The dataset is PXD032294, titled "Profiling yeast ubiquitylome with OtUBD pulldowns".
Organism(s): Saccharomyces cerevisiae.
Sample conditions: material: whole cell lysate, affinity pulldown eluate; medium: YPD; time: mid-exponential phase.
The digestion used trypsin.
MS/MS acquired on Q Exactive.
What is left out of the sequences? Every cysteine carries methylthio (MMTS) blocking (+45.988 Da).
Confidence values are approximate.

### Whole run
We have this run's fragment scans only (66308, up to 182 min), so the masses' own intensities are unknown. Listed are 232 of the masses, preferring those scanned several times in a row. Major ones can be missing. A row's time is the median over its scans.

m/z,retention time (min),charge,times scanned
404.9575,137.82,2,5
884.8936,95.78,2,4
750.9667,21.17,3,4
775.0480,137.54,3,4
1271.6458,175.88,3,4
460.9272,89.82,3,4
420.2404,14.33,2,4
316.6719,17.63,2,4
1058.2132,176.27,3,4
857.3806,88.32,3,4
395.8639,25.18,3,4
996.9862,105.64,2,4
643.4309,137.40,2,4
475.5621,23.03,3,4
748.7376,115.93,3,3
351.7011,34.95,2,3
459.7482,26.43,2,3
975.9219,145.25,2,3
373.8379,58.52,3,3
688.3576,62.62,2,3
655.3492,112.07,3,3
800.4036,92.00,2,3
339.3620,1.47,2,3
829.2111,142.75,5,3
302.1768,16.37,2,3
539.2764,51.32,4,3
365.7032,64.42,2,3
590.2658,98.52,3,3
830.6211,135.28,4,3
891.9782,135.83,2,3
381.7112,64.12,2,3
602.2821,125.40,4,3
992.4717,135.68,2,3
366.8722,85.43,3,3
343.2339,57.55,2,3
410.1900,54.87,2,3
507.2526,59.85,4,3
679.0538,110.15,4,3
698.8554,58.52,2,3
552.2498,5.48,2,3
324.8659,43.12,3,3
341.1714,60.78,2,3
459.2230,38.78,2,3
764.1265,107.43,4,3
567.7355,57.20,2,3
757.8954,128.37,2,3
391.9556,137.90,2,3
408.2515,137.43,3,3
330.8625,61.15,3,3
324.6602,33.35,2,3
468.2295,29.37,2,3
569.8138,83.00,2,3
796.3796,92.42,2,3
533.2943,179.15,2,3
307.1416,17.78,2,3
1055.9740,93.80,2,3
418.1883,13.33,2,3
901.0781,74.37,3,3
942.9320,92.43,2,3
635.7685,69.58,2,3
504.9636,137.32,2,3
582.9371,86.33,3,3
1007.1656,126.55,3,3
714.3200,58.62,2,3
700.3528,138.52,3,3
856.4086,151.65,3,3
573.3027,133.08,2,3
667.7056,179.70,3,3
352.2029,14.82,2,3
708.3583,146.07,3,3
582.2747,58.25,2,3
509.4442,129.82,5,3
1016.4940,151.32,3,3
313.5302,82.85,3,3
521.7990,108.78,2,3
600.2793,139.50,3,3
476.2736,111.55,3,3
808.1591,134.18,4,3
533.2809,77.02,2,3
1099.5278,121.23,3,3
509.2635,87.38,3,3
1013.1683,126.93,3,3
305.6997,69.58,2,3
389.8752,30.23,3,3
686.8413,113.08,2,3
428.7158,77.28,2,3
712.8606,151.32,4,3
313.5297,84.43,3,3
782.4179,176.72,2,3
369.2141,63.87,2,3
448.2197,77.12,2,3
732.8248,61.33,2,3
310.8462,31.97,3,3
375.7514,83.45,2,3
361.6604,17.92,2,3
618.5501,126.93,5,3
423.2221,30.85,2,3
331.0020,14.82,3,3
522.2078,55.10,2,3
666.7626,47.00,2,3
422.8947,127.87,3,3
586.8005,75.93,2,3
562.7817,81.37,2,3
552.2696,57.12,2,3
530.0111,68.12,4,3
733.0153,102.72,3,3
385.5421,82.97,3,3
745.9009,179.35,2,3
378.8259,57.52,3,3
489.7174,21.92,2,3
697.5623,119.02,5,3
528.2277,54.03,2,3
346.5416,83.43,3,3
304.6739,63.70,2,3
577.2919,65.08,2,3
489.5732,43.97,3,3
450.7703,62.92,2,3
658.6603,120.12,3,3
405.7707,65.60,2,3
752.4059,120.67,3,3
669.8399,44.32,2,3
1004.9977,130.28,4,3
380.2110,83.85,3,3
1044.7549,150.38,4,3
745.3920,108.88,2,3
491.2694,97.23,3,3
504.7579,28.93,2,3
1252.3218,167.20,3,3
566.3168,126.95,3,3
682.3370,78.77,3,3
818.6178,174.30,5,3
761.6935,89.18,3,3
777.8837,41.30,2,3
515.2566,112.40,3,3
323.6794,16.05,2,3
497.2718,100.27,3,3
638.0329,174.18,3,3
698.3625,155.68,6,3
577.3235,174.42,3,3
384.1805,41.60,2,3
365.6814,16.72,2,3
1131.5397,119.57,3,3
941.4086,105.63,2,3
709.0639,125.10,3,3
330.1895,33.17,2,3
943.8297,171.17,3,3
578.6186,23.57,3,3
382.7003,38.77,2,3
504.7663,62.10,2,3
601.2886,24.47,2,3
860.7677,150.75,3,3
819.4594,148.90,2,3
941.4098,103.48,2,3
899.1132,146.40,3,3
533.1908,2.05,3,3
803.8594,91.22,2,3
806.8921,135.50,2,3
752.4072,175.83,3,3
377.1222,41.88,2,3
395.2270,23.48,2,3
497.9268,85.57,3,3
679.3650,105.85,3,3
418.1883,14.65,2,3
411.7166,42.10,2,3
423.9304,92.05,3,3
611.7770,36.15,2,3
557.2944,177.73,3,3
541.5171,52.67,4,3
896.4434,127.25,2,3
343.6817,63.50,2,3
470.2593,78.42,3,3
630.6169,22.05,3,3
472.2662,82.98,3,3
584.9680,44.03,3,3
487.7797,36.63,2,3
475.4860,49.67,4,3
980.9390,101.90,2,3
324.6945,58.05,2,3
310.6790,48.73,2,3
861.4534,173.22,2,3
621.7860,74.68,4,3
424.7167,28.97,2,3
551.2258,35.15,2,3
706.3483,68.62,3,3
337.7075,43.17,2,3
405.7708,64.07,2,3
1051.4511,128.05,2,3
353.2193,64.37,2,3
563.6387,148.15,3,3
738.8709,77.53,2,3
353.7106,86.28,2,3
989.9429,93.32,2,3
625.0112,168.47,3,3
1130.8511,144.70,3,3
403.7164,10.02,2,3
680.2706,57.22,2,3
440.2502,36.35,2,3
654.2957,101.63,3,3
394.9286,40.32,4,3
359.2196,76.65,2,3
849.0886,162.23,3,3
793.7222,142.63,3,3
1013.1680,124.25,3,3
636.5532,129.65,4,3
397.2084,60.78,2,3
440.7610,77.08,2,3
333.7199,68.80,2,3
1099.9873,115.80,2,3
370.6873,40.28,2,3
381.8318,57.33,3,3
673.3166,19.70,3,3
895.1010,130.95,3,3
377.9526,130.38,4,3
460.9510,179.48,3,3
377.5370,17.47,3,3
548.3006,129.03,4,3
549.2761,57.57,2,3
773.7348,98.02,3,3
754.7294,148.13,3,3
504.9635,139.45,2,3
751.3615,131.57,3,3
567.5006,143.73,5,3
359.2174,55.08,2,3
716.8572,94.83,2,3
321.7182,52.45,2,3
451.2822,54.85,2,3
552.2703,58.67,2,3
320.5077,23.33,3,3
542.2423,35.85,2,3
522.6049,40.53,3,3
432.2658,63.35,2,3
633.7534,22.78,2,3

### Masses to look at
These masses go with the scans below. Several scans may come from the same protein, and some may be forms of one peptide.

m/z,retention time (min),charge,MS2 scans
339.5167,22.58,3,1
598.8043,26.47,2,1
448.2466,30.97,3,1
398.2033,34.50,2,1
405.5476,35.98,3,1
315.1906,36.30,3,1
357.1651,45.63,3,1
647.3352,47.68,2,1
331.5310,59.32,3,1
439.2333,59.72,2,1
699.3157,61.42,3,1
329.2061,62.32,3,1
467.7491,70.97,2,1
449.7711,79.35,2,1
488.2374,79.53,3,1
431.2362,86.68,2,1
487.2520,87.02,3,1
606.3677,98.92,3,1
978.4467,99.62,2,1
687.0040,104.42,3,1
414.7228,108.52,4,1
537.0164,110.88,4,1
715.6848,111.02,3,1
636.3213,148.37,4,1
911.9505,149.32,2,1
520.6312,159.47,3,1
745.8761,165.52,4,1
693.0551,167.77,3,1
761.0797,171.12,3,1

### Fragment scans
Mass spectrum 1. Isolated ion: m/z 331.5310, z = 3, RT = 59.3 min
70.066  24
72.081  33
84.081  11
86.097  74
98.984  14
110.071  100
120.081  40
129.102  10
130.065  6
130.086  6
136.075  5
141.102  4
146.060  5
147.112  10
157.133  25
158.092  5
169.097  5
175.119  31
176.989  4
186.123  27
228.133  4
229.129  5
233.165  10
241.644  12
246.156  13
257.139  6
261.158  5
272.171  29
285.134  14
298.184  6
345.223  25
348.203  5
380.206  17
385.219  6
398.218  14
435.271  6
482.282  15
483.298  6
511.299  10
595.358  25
Ions assigned:
mz,ion
175.119,y1
246.156,y2
345.223,y3
482.282,y4
241.644,y4²⁺
298.184,y5²⁺
285.134,b2
398.218,b3
511.299,b4
158.092,y1-NH3
229.129,y2-NH3
380.206,b3-H2O
257.139,a2
233.165,int(FL-CO)
261.158,int(FL)
72.081,imm(V)
86.097,imm(L/I)
110.071,imm(H)
120.081,imm(F)
Peptide matches:
  HFLIHVAR	high

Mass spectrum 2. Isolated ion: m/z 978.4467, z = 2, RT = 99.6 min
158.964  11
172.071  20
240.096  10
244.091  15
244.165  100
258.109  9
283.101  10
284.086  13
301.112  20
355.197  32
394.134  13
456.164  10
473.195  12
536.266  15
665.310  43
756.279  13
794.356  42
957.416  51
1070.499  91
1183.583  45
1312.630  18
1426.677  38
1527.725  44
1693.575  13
Ions assigned:
mz,ion
244.165,y2
536.266,y4
665.310,y5
794.356,y6
957.416,y7
1070.499,y8
1183.583,y9
1312.630,y10
1426.677,y11
1527.725,y12
172.071,b2
301.112,b3
355.197,y3-H2O
283.101,b3-H2O
284.086,b3-NH3
756.279,b7-NH3
240.096,int(EQ-H2O)
244.091,int(NE)
258.109,int(EQ)
473.195,int(NEQT)
Peptide matches:
  GNEQTNEILYEEYEPK	high

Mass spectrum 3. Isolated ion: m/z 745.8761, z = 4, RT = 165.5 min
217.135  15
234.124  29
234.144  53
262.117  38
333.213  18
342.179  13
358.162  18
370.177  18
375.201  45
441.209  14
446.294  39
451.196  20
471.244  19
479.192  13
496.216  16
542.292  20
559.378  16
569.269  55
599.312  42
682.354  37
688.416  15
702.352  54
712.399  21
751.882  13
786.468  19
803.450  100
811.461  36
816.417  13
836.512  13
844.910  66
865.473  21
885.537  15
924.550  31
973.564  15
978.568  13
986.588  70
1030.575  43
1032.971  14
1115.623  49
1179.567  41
Ions assigned:
mz,ion
234.144,y2
333.213,y3
446.294,y4
559.378,y5
688.416,y6
803.450,y7
973.564,y9
1030.575,y10
1179.567,y11
702.352,b12²⁺
751.882,b13²⁺
816.417,b14²⁺
844.910,b15²⁺
1032.971,b19²⁺
375.201,b3-H2O
358.162,int(IDE)
471.244,int(IDEL)
Peptide matches:
  KYTNEFLIHAADVEGLCGGIDELLVSK	high

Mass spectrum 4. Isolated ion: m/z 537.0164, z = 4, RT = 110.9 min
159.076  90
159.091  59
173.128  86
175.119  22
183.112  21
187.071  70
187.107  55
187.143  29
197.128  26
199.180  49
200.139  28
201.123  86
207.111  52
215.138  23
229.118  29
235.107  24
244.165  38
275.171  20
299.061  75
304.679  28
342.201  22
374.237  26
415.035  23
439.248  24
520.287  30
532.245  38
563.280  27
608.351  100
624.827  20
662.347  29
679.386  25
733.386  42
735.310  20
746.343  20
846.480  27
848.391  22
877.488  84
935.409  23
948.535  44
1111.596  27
Ions assigned:
mz,ion
275.171,y2
374.237,y3
608.351,y5
304.679,y5²⁺
679.386,y6
877.488,y8
439.248,y8²⁺
1111.596,y10
624.827,y11²⁺
187.071,b2
159.076,a2
Peptide matches:
  GEFSLEFSHYAPTAPHVQK	high

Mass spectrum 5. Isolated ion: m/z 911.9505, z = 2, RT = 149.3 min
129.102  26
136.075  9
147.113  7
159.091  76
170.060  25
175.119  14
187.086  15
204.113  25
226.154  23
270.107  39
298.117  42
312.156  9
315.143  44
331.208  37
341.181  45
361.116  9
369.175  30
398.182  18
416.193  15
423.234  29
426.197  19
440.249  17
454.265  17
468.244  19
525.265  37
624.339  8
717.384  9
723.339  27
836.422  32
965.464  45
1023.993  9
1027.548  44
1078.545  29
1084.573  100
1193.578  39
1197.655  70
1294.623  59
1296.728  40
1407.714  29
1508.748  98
Ions assigned:
mz,ion
175.119,y1
423.234,y3
723.339,y6
836.422,y7
965.464,y8
1078.545,y9
1193.578,y10
1294.623,y11
1407.714,y12
1508.748,y13
315.143,b2
416.193,b3
298.117,b2-NH3
398.182,b3-H2O
159.091,imm(W)
Peptide matches:
  WQTLTDLELNADTFR	high

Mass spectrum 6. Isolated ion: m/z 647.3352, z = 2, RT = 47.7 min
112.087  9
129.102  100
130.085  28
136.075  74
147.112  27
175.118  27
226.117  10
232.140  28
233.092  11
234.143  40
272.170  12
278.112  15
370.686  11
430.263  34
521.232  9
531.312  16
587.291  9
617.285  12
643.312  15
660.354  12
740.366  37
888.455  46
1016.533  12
Ions assigned:
mz,ion
147.112,y1
234.143,y2
430.263,y4
531.312,y5
660.354,y6
888.455,y8
278.112,b2
521.232,b4
129.102,y1-H2O
130.085,y1-NH3
617.285,b5-NH3
136.075,imm(Y)
Peptide matches:
  YNKDLETPVSK	high

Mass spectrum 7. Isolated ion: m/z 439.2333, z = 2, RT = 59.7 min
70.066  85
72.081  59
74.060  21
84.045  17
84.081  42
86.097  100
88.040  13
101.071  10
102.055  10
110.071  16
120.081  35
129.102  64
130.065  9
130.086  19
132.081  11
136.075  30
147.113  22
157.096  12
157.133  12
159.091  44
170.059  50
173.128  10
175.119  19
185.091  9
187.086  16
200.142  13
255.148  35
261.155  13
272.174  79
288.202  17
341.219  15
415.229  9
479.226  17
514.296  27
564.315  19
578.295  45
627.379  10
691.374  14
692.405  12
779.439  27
Ions assigned:
mz,ion
147.113,y1
261.155,y2
479.226,y4
578.295,y5
691.374,y6
129.102,y1-H2O
130.086,y1-NH3
415.229,y4-CH4SO
514.296,y5-CH4SO
627.379,y6-CH4SO
272.174,a2
72.081,imm(V)
84.081,imm(K-NH3)
86.097,imm(L/I)
159.091,imm(W)
Peptide matches:
  WIVAM[Oxidation]NK	high

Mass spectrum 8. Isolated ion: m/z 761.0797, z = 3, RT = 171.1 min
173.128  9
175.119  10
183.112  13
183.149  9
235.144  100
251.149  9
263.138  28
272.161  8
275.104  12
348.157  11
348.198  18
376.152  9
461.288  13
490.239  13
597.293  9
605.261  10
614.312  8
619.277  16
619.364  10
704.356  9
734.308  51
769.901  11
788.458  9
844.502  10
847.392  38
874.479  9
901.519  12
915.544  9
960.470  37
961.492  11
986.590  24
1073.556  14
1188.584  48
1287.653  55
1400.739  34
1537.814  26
Ions assigned:
mz,ion
175.119,y1
490.239,y3
619.277,y4
734.308,y5
847.392,y6
960.470,y7
1073.556,y8
1188.584,y9
1287.653,y10
1400.739,y11
874.479,y14²⁺
263.138,b2
235.144,a2
251.149,int(IH)
272.161,int(TGI)
461.288,int(IPIH)
Peptide matches:
  VYTGIPIHIVDILLDEWER	high

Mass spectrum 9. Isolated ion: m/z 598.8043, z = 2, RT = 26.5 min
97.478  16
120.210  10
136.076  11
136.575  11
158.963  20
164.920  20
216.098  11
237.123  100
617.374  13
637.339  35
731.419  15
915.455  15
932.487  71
Ions assigned:
mz,ion
617.374,y5
731.419,y6
932.487,y8
915.455,y8-NH3
237.123,a2
136.076,imm(Y)
Peptide matches:
  TYSNNSNLKR	fairly high

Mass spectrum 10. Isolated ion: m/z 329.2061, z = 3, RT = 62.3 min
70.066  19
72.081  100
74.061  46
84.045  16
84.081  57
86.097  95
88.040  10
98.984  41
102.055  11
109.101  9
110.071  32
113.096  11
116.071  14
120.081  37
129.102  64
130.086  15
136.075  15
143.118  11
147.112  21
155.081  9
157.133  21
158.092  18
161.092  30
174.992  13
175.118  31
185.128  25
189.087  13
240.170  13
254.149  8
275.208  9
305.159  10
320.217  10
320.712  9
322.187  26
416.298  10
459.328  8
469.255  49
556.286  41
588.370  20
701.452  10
Ions assigned:
mz,ion
147.112,y1
74.061,y1²⁺
275.208,y2
459.328,y4
588.370,y5
701.452,y6
129.102,y1-H2O
130.086,y1-NH3
72.081,imm(V)
84.045,imm(E-H2O)
84.081,imm(K-NH3)
86.097,imm(L/I)
102.055,imm(E)
Peptide matches:
  VNALEALKK	high

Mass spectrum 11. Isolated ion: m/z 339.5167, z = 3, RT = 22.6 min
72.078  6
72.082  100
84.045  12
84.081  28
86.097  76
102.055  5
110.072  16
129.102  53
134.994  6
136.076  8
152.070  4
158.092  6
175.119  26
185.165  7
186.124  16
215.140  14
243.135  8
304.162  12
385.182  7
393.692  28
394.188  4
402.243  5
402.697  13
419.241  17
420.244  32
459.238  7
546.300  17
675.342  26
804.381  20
Ions assigned:
mz,ion
175.119,y1
304.162,y2
546.300,y4
675.342,y5
804.381,y6
402.697,y6²⁺
459.238,y7²⁺
158.092,y1-NH3
393.692,y6-H2O²⁺
185.165,a2
215.140,int(LE-CO)
243.135,int(LE)
72.082,imm(V)
84.045,imm(E-H2O)
84.081,imm(K-NH3)
86.097,imm(L/I)
102.055,imm(E)
Peptide matches:
  VLEENKER	high

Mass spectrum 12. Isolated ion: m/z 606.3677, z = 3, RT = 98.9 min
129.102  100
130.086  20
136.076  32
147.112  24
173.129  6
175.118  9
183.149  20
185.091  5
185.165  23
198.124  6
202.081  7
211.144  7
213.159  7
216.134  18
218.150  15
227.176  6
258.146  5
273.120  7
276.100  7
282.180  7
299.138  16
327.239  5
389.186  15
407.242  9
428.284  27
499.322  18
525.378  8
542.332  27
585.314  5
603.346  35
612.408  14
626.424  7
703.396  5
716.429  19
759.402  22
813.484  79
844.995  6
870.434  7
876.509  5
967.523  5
Ions assigned:
mz,ion
147.112,y1
603.346,y6
716.429,y7
813.484,y8
407.242,y8²⁺
703.396,y13²⁺
844.995,y16²⁺
525.378,b5
626.424,b6
876.509,b8
129.102,y1-H2O
130.086,y1-NH3
282.180,b3-NH3
542.332,b10-H2O²⁺
183.149,int(PL-CO)
198.124,int(SK-H2O)
211.144,int(PL)
216.134,int(SK)
227.176,int(LL)
136.076,imm(Y)
Peptide matches:
  KGLLLTYSKPLTGQGLK	high

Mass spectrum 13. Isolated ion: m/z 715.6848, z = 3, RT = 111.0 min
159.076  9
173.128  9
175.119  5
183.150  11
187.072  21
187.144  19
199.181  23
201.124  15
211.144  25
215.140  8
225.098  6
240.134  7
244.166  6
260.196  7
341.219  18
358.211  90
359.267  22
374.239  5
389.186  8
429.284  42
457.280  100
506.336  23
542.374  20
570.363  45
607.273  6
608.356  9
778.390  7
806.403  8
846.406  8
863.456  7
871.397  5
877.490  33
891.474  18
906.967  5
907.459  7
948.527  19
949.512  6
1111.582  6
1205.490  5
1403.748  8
Same neutral mass as scan 4, in a different charge state and at about the same time. Shared peaks include scan 4's b2, y3, y5, y8 and y10.
Ions assigned:
mz,ion
374.239,y3
608.356,y5
877.490,y8
948.527,y9
1111.582,y10
806.403,y14²⁺
187.072,b2
159.076,a2
Peptide matches:
  GEFSLEFSHYAPTAPHVQK	fairly high

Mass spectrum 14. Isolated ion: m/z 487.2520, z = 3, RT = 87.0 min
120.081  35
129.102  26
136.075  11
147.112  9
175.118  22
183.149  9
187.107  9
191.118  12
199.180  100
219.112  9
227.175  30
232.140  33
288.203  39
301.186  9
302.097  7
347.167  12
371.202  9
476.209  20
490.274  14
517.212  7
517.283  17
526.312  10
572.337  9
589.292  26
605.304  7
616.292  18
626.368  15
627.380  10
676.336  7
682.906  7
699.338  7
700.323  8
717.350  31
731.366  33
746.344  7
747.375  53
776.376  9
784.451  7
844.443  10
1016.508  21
Ions assigned:
mz,ion
175.118,y1
288.203,y2
731.366,y6
844.443,y7
616.292,b6
Peptide matches:
  SKDDAVIDVNDLR	fairly high

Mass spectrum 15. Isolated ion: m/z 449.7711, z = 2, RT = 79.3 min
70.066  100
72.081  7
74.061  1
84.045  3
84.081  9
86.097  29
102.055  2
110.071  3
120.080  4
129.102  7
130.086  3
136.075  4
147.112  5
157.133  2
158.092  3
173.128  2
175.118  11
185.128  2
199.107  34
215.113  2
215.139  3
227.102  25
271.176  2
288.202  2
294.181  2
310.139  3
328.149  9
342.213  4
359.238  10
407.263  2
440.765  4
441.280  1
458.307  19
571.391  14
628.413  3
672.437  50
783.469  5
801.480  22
Ions assigned:
mz,ion
175.118,y1
288.202,y2
359.238,y3
158.092,y1-NH3
271.176,y2-NH3
342.213,y3-NH3
173.128,a2
440.765,prec-H2O²⁺
157.133,int(AL-CO)
185.128,int(AL)
199.107,int(PE-CO)
227.102,int(PE)
70.066,imm(P)
84.045,imm(E-H2O)
86.097,imm(L/I)
102.055,imm(E)
Peptide matches:
  ISLPEALR	very low

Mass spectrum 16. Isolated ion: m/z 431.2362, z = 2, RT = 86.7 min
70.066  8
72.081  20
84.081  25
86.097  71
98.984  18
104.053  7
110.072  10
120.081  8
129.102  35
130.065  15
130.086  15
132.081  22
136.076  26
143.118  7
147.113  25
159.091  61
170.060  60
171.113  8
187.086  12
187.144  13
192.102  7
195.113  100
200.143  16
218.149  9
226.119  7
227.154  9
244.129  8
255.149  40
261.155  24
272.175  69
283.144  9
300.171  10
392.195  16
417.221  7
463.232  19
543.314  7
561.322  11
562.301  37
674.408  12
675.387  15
Against scan 7, the neutral mass is about 15.99 Da lighter. The peaks in common include that scan's y1 and y2. Moved by the same mass: scan 7's y4 to 463.232, y5 to 562.301, y6 to 675.387.
Ions assigned:
mz,ion
147.113,y1
261.155,y2
392.195,y3
463.232,y4
562.301,y5
675.387,y6
300.171,b2
129.102,y1-H2O
130.086,y1-NH3
244.129,y2-NH3
272.175,a2
143.118,int(VA-CO)
171.113,int(VA)
72.081,imm(V)
84.081,imm(K-NH3)
86.097,imm(L/I)
104.053,imm(M)
159.091,imm(W)
Peptide matches:
  WIVAMNK	high

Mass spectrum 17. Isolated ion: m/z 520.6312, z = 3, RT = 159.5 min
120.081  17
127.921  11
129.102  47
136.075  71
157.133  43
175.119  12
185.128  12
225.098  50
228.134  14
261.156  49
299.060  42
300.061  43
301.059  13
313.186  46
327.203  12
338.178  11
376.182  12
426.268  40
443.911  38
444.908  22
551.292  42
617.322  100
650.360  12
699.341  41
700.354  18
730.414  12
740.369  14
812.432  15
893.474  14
Ions assigned:
mz,ion
261.156,y2
376.182,y3
617.322,y6
730.414,y7
893.474,y8
185.128,b2
313.186,b3
426.268,b4
129.102,y1-H2O
157.133,a2
136.075,imm(Y)
Peptide matches:
  AIQLLQYLGALDNK	high

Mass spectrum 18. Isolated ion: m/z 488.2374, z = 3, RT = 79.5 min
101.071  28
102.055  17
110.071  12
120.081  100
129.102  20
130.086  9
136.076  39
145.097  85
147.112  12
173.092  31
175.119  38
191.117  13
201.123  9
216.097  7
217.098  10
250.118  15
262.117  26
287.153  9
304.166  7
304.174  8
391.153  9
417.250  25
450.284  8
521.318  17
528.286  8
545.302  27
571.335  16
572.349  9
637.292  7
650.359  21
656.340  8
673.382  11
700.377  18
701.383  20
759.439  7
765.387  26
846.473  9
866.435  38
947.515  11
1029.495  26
Ions assigned:
mz,ion
147.112,y1
450.284,y3
521.318,y4
650.359,y5
765.387,y6
866.435,y7
1029.495,y8
173.092,b2
129.102,y1-H2O
130.086,y1-NH3
637.292,y10-NH3²⁺
145.097,a2
262.117,int(FN)
304.174,int(FR)
102.055,imm(E)
120.081,imm(F)
136.076,imm(Y)
Peptide matches:
  TAFNYTDEAFRK	high

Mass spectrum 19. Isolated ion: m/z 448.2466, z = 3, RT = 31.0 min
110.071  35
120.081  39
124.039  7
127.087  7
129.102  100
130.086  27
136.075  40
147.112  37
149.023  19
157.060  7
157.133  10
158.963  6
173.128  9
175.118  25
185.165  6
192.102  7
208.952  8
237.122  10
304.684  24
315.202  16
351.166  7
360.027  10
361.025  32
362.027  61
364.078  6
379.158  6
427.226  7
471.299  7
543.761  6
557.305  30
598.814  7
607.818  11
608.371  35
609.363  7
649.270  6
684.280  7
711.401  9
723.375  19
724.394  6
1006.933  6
Ions assigned:
mz,ion
147.112,y1
315.202,y3
471.299,y4
608.371,y5
304.684,y5²⁺
607.818,y11²⁺
598.814,b11²⁺
129.102,y1-H2O
130.086,y1-NH3
379.158,int(SSGF)
110.071,imm(H)
120.081,imm(F)
Peptide matches:
  KSSGFIDHRPAK	fairly high

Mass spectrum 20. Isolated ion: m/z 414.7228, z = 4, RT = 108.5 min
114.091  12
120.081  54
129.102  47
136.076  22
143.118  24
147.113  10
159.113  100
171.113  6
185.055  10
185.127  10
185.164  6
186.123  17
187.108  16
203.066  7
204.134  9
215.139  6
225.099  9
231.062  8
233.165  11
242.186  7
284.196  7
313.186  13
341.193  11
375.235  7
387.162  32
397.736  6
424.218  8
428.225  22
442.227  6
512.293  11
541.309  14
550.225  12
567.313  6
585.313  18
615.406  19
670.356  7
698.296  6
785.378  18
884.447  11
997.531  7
Ions assigned:
mz,ion
147.113,y1
204.134,y2
341.193,y3
428.225,y4
541.309,y5
670.356,y6
785.378,y7
884.447,y8
997.531,y9
187.108,b2
129.102,y1-H2O
186.123,y2-H2O
159.113,a2
Peptide matches:
  SVDDLKLVDELSHGK isolated at M+1	high

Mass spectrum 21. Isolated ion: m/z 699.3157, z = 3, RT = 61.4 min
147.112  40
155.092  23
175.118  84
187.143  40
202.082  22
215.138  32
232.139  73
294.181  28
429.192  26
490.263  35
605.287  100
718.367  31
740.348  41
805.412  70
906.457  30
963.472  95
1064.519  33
Ions assigned:
mz,ion
175.118,y1
490.263,y4
605.287,y5
718.367,y6
805.412,y7
906.457,y8
963.472,y9
1064.519,y10
429.192,b3
202.082,int(NS)
Peptide matches:
  HQYNSNNSSTGTSLDSLDR	high

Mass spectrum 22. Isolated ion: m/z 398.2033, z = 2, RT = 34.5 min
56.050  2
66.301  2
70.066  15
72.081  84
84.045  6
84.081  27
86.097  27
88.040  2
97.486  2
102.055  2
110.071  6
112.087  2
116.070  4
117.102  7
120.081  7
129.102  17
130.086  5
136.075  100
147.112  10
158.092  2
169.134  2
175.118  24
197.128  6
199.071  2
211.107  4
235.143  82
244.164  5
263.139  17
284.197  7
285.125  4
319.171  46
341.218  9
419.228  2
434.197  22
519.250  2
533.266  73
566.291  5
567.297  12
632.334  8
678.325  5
Ions assigned:
mz,ion
175.118,y1
319.171,y3
434.197,y4
533.266,y5
632.334,y6
263.139,b2
158.092,y1-NH3
235.143,a2
72.081,imm(V)
88.040,imm(D)
112.087,imm(R-NH3)
136.075,imm(Y)
Peptide matches:
  YVVDSGR	high

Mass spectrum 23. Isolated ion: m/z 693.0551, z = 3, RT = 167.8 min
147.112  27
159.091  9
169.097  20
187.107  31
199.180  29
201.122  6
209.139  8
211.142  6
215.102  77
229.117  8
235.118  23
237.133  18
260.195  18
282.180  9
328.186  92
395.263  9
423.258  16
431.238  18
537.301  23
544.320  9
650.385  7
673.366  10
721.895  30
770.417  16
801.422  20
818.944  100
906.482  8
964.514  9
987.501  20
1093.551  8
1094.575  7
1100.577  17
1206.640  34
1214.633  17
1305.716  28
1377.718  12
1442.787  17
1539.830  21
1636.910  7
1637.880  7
Ions assigned:
mz,ion
147.112,y1
260.195,y2
423.258,y3
537.301,y4
650.385,y5
964.514,y7
1093.551,y8
1206.640,y9
1305.716,y10
1442.787,y11
721.895,y11²⁺
1539.830,y12
770.417,y12²⁺
818.944,y13²⁺
215.102,b2
328.186,b3
1637.880,b14-NH3
187.107,a2
201.122,int(DL-CO)
209.139,int(HV-CO)
211.142,int(IP)
229.117,int(DL)
235.118,int(PH)
237.133,int(HV)
431.238,int(PPHV)
544.320,int(PPHVL)
673.366,int(PPHVLE)
159.091,imm(W)
Peptide matches:
  VDLIPPHVLEQWLNYLK	high

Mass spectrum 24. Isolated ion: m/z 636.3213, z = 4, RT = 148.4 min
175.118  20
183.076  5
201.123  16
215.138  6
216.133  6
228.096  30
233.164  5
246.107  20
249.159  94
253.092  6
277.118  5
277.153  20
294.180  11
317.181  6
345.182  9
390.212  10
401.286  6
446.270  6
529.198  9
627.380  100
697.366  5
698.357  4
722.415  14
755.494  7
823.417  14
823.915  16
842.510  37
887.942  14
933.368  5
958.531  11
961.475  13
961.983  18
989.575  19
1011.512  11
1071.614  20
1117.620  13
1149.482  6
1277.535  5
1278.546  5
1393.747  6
Ions assigned:
mz,ion
175.118,y1
401.286,y3
627.380,y5
842.510,y7
989.575,y8
1117.620,y9
1393.747,y11
697.366,y11²⁺
823.417,y13²⁺
887.942,y14²⁺
961.475,y15²⁺
277.153,b2
249.159,a2
216.133,int(SK)
228.096,int(SSA-H2O)
246.107,int(SSA)
253.092,int(HD)
277.118,int(FE)
529.198,int(FEHD)
823.915,y13²⁺ iso1
961.983,y15²⁺ iso1
Peptide matches:
  LYSSAVFEHDFEQFSKPEILR	high

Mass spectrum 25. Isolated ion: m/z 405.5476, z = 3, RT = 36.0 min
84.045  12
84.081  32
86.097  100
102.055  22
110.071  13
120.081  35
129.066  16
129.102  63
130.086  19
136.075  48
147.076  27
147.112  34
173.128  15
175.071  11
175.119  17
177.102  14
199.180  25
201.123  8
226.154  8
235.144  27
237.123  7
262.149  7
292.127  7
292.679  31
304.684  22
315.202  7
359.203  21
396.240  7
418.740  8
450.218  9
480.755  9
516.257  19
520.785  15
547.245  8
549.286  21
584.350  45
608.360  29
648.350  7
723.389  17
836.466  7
Relative to scan 19, this peptide measures about 128.10 Da lighter. Shared peaks include scan 19's y1, y3, y5 and y5²⁺.
Ions assigned:
mz,ion
147.112,y1
315.202,y3
608.360,y5
304.684,y5²⁺
723.389,y6
836.466,y7
418.740,y7²⁺
520.785,y9²⁺
175.071,b2
129.102,y1-H2O
130.086,y1-NH3
201.123,y2-NH3
147.076,a2
292.127,int(SGF)
84.081,imm(K-NH3)
86.097,imm(L/I)
110.071,imm(H)
120.081,imm(F)
Peptide matches:
  SSGFIDHRPAK	high

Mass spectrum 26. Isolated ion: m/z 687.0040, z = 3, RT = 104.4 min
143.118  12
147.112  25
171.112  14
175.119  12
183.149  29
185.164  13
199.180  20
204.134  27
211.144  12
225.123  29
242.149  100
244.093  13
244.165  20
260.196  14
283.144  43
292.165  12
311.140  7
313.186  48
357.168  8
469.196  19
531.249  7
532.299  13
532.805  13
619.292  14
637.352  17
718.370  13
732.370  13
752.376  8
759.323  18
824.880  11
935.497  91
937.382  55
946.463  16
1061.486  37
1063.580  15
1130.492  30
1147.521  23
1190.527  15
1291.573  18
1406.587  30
Ions assigned:
mz,ion
147.112,y1
260.196,y2
637.352,y5
752.376,y6
946.463,y8
1061.486,y9
531.249,y9²⁺
1190.527,y10
1291.573,y11
1406.587,y12
242.149,b2
313.186,b3
759.323,y13-NH3²⁺
225.123,b2-NH3
143.118,int(AV-CO)
171.112,int(AV)
244.093,int(QD)
Peptide matches:
  LQAVIQDTEN[Deamidated]GHDEFTLK	high

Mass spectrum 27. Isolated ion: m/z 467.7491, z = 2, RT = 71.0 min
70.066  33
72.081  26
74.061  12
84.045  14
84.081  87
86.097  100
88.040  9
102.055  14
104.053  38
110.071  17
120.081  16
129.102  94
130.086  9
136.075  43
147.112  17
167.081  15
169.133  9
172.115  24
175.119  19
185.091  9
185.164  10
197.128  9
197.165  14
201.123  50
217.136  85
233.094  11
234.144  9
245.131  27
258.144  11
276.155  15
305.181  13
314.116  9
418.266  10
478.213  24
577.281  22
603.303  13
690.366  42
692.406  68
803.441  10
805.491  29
Ions assigned:
mz,ion
147.112,y1
276.155,y2
478.213,y4
577.281,y5
690.366,y6
245.131,b2
129.102,y1-H2O
130.086,y1-NH3
258.144,y2-H2O
217.136,a2
72.081,imm(V)
84.045,imm(E-H2O)
84.081,imm(K-NH3)
86.097,imm(L/I)
88.040,imm(D)
102.055,imm(E)
104.053,imm(M)
Peptide matches:
  MLLVSDEK	high

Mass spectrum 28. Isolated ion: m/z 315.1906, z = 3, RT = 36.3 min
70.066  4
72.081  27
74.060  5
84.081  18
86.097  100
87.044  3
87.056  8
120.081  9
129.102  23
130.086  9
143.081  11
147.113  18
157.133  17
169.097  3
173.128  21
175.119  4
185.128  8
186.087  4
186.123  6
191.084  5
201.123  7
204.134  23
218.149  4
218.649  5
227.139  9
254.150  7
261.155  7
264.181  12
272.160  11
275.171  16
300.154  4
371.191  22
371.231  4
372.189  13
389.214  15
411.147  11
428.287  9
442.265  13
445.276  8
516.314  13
Ions assigned:
mz,ion
147.113,y1
74.060,y1²⁺
218.149,y2
275.171,y3
389.214,y5
129.102,y1-H2O
130.086,y1-NH3
201.123,y2-NH3
372.189,y5-NH3
186.087,int(GGA)
371.231,int(TLVG)
72.081,imm(V)
84.081,imm(K-NH3)
86.097,imm(L/I)
Peptide matches:
  QLTLVGGGAK	fairly high

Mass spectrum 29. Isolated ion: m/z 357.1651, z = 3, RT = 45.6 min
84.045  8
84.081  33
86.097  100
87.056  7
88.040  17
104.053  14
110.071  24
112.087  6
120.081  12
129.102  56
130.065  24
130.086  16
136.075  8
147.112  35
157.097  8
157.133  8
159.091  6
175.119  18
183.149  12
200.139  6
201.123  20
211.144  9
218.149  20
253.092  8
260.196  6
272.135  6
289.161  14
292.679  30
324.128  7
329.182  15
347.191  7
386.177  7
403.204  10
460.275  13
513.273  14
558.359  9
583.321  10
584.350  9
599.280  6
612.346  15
Ions assigned:
mz,ion
175.119,y1
289.161,y2
403.204,y3
272.135,y2-NH3
386.177,y3-NH3
88.040,a1
201.123,a2
86.097,imm(L/I)
87.056,imm(N)
110.071,imm(H)
112.087,imm(R-NH3)
159.091,imm(W)
Peptide matches:
  DIHDWNNR	fairly high

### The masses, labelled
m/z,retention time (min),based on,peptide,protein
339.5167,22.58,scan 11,VLEENKER,COG6
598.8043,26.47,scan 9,TYSNNSNLKR,NUG1
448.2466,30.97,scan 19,KSSGFIDHRPAK,ECM16
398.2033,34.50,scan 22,YVVDSGR,ECM16
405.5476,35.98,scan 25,SSGFIDHRPAK,ECM16
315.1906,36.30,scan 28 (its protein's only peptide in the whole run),QLTLVGGGAK,RRP43 (rests on one peptide)
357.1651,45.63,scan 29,DIHDWNNR,RNR2
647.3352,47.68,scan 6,YNKDLETPVSK,ECM16
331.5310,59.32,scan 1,HFLIHVAR,NUG1
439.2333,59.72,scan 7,WIVAM[Oxidation]NK,HIS6
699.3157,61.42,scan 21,HQYNSNNSSTGTSLDSLDR,LDB17
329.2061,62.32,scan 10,VNALEALKK,RRP1
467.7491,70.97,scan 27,MLLVSDEK,ECM16
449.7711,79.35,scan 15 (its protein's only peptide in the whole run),ISLPEALR (only a guess),"BSP1, if the peptide is right (rests on one peptide)"
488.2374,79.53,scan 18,TAFNYTDEAFRK,ECM16
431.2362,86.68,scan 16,WIVAMNK,HIS6
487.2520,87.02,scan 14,SKDDAVIDVNDLR,SPC3
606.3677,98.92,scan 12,KGLLLTYSKPLTGQGLK,ECM16
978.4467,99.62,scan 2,GNEQTNEILYEEYEPK,ECM16
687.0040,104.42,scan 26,LQAVIQDTEN[Deamidated]GHDEFTLK,MEF1
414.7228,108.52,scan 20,SVDDLKLVDELSHGK isolated at M+1,HIS6
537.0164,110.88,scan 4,GEFSLEFSHYAPTAPHVQK,MEF1
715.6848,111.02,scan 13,GEFSLEFSHYAPTAPHVQK,MEF1
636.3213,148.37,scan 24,LYSSAVFEHDFEQFSKPEILR,ECM16
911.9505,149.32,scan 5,WQTLTDLELNADTFR,HIS6
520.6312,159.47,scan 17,AIQLLQYLGALDNK,ECM16
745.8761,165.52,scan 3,KYTNEFLIHAADVEGLCGGIDELLVSK,HIS6
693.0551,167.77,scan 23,VDLIPPHVLEQWLNYLK,NUG1
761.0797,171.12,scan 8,VYTGIPIHIVDILLDEWER,RRP1

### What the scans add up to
- Scans 1, 9 and 23: 3 peptides of Nuclear GTP-binding protein NUG1 (NUG1, P40010). These scans cover residues 215-231, 270-279 and 413-420 of its 520 residues.
- Scans 2, 6, 12, 17, 18, 19, 22, 24, 25 and 27: 10 peptides of Probable ATP-dependent RNA helicase DHR1 (ECM16, Q04217). These scans cover residues 156-171, 208-219, 598-609, 651-661, 775-781, 824-844, 879-892, 914-921 and 1184-1200 of its 1267 residues.
- Scans 3, 5, 7, 16 and 20: 4 peptides of 1-(5-phosphoribosyl)-5-[(5-phosphoribosylamino)methylideneamino] imidazole-4-carboxamide isomerase (HIS6, P40545). These scans cover residues 145-166, 170-196 and 217-231 of its 261 residues.
- Scans 4, 13 and 26: 2 peptides of Elongation factor G, mitochondrial (MEF1, P25039). These scans cover residues 690-707 and 730-748 of its 761 residues.
- Scans 8 and 10: 2 peptides of Ribosomal RNA-processing protein 1 (RRP1, P35178). These scans cover residues 19-27 and 165-183 of its 278 residues.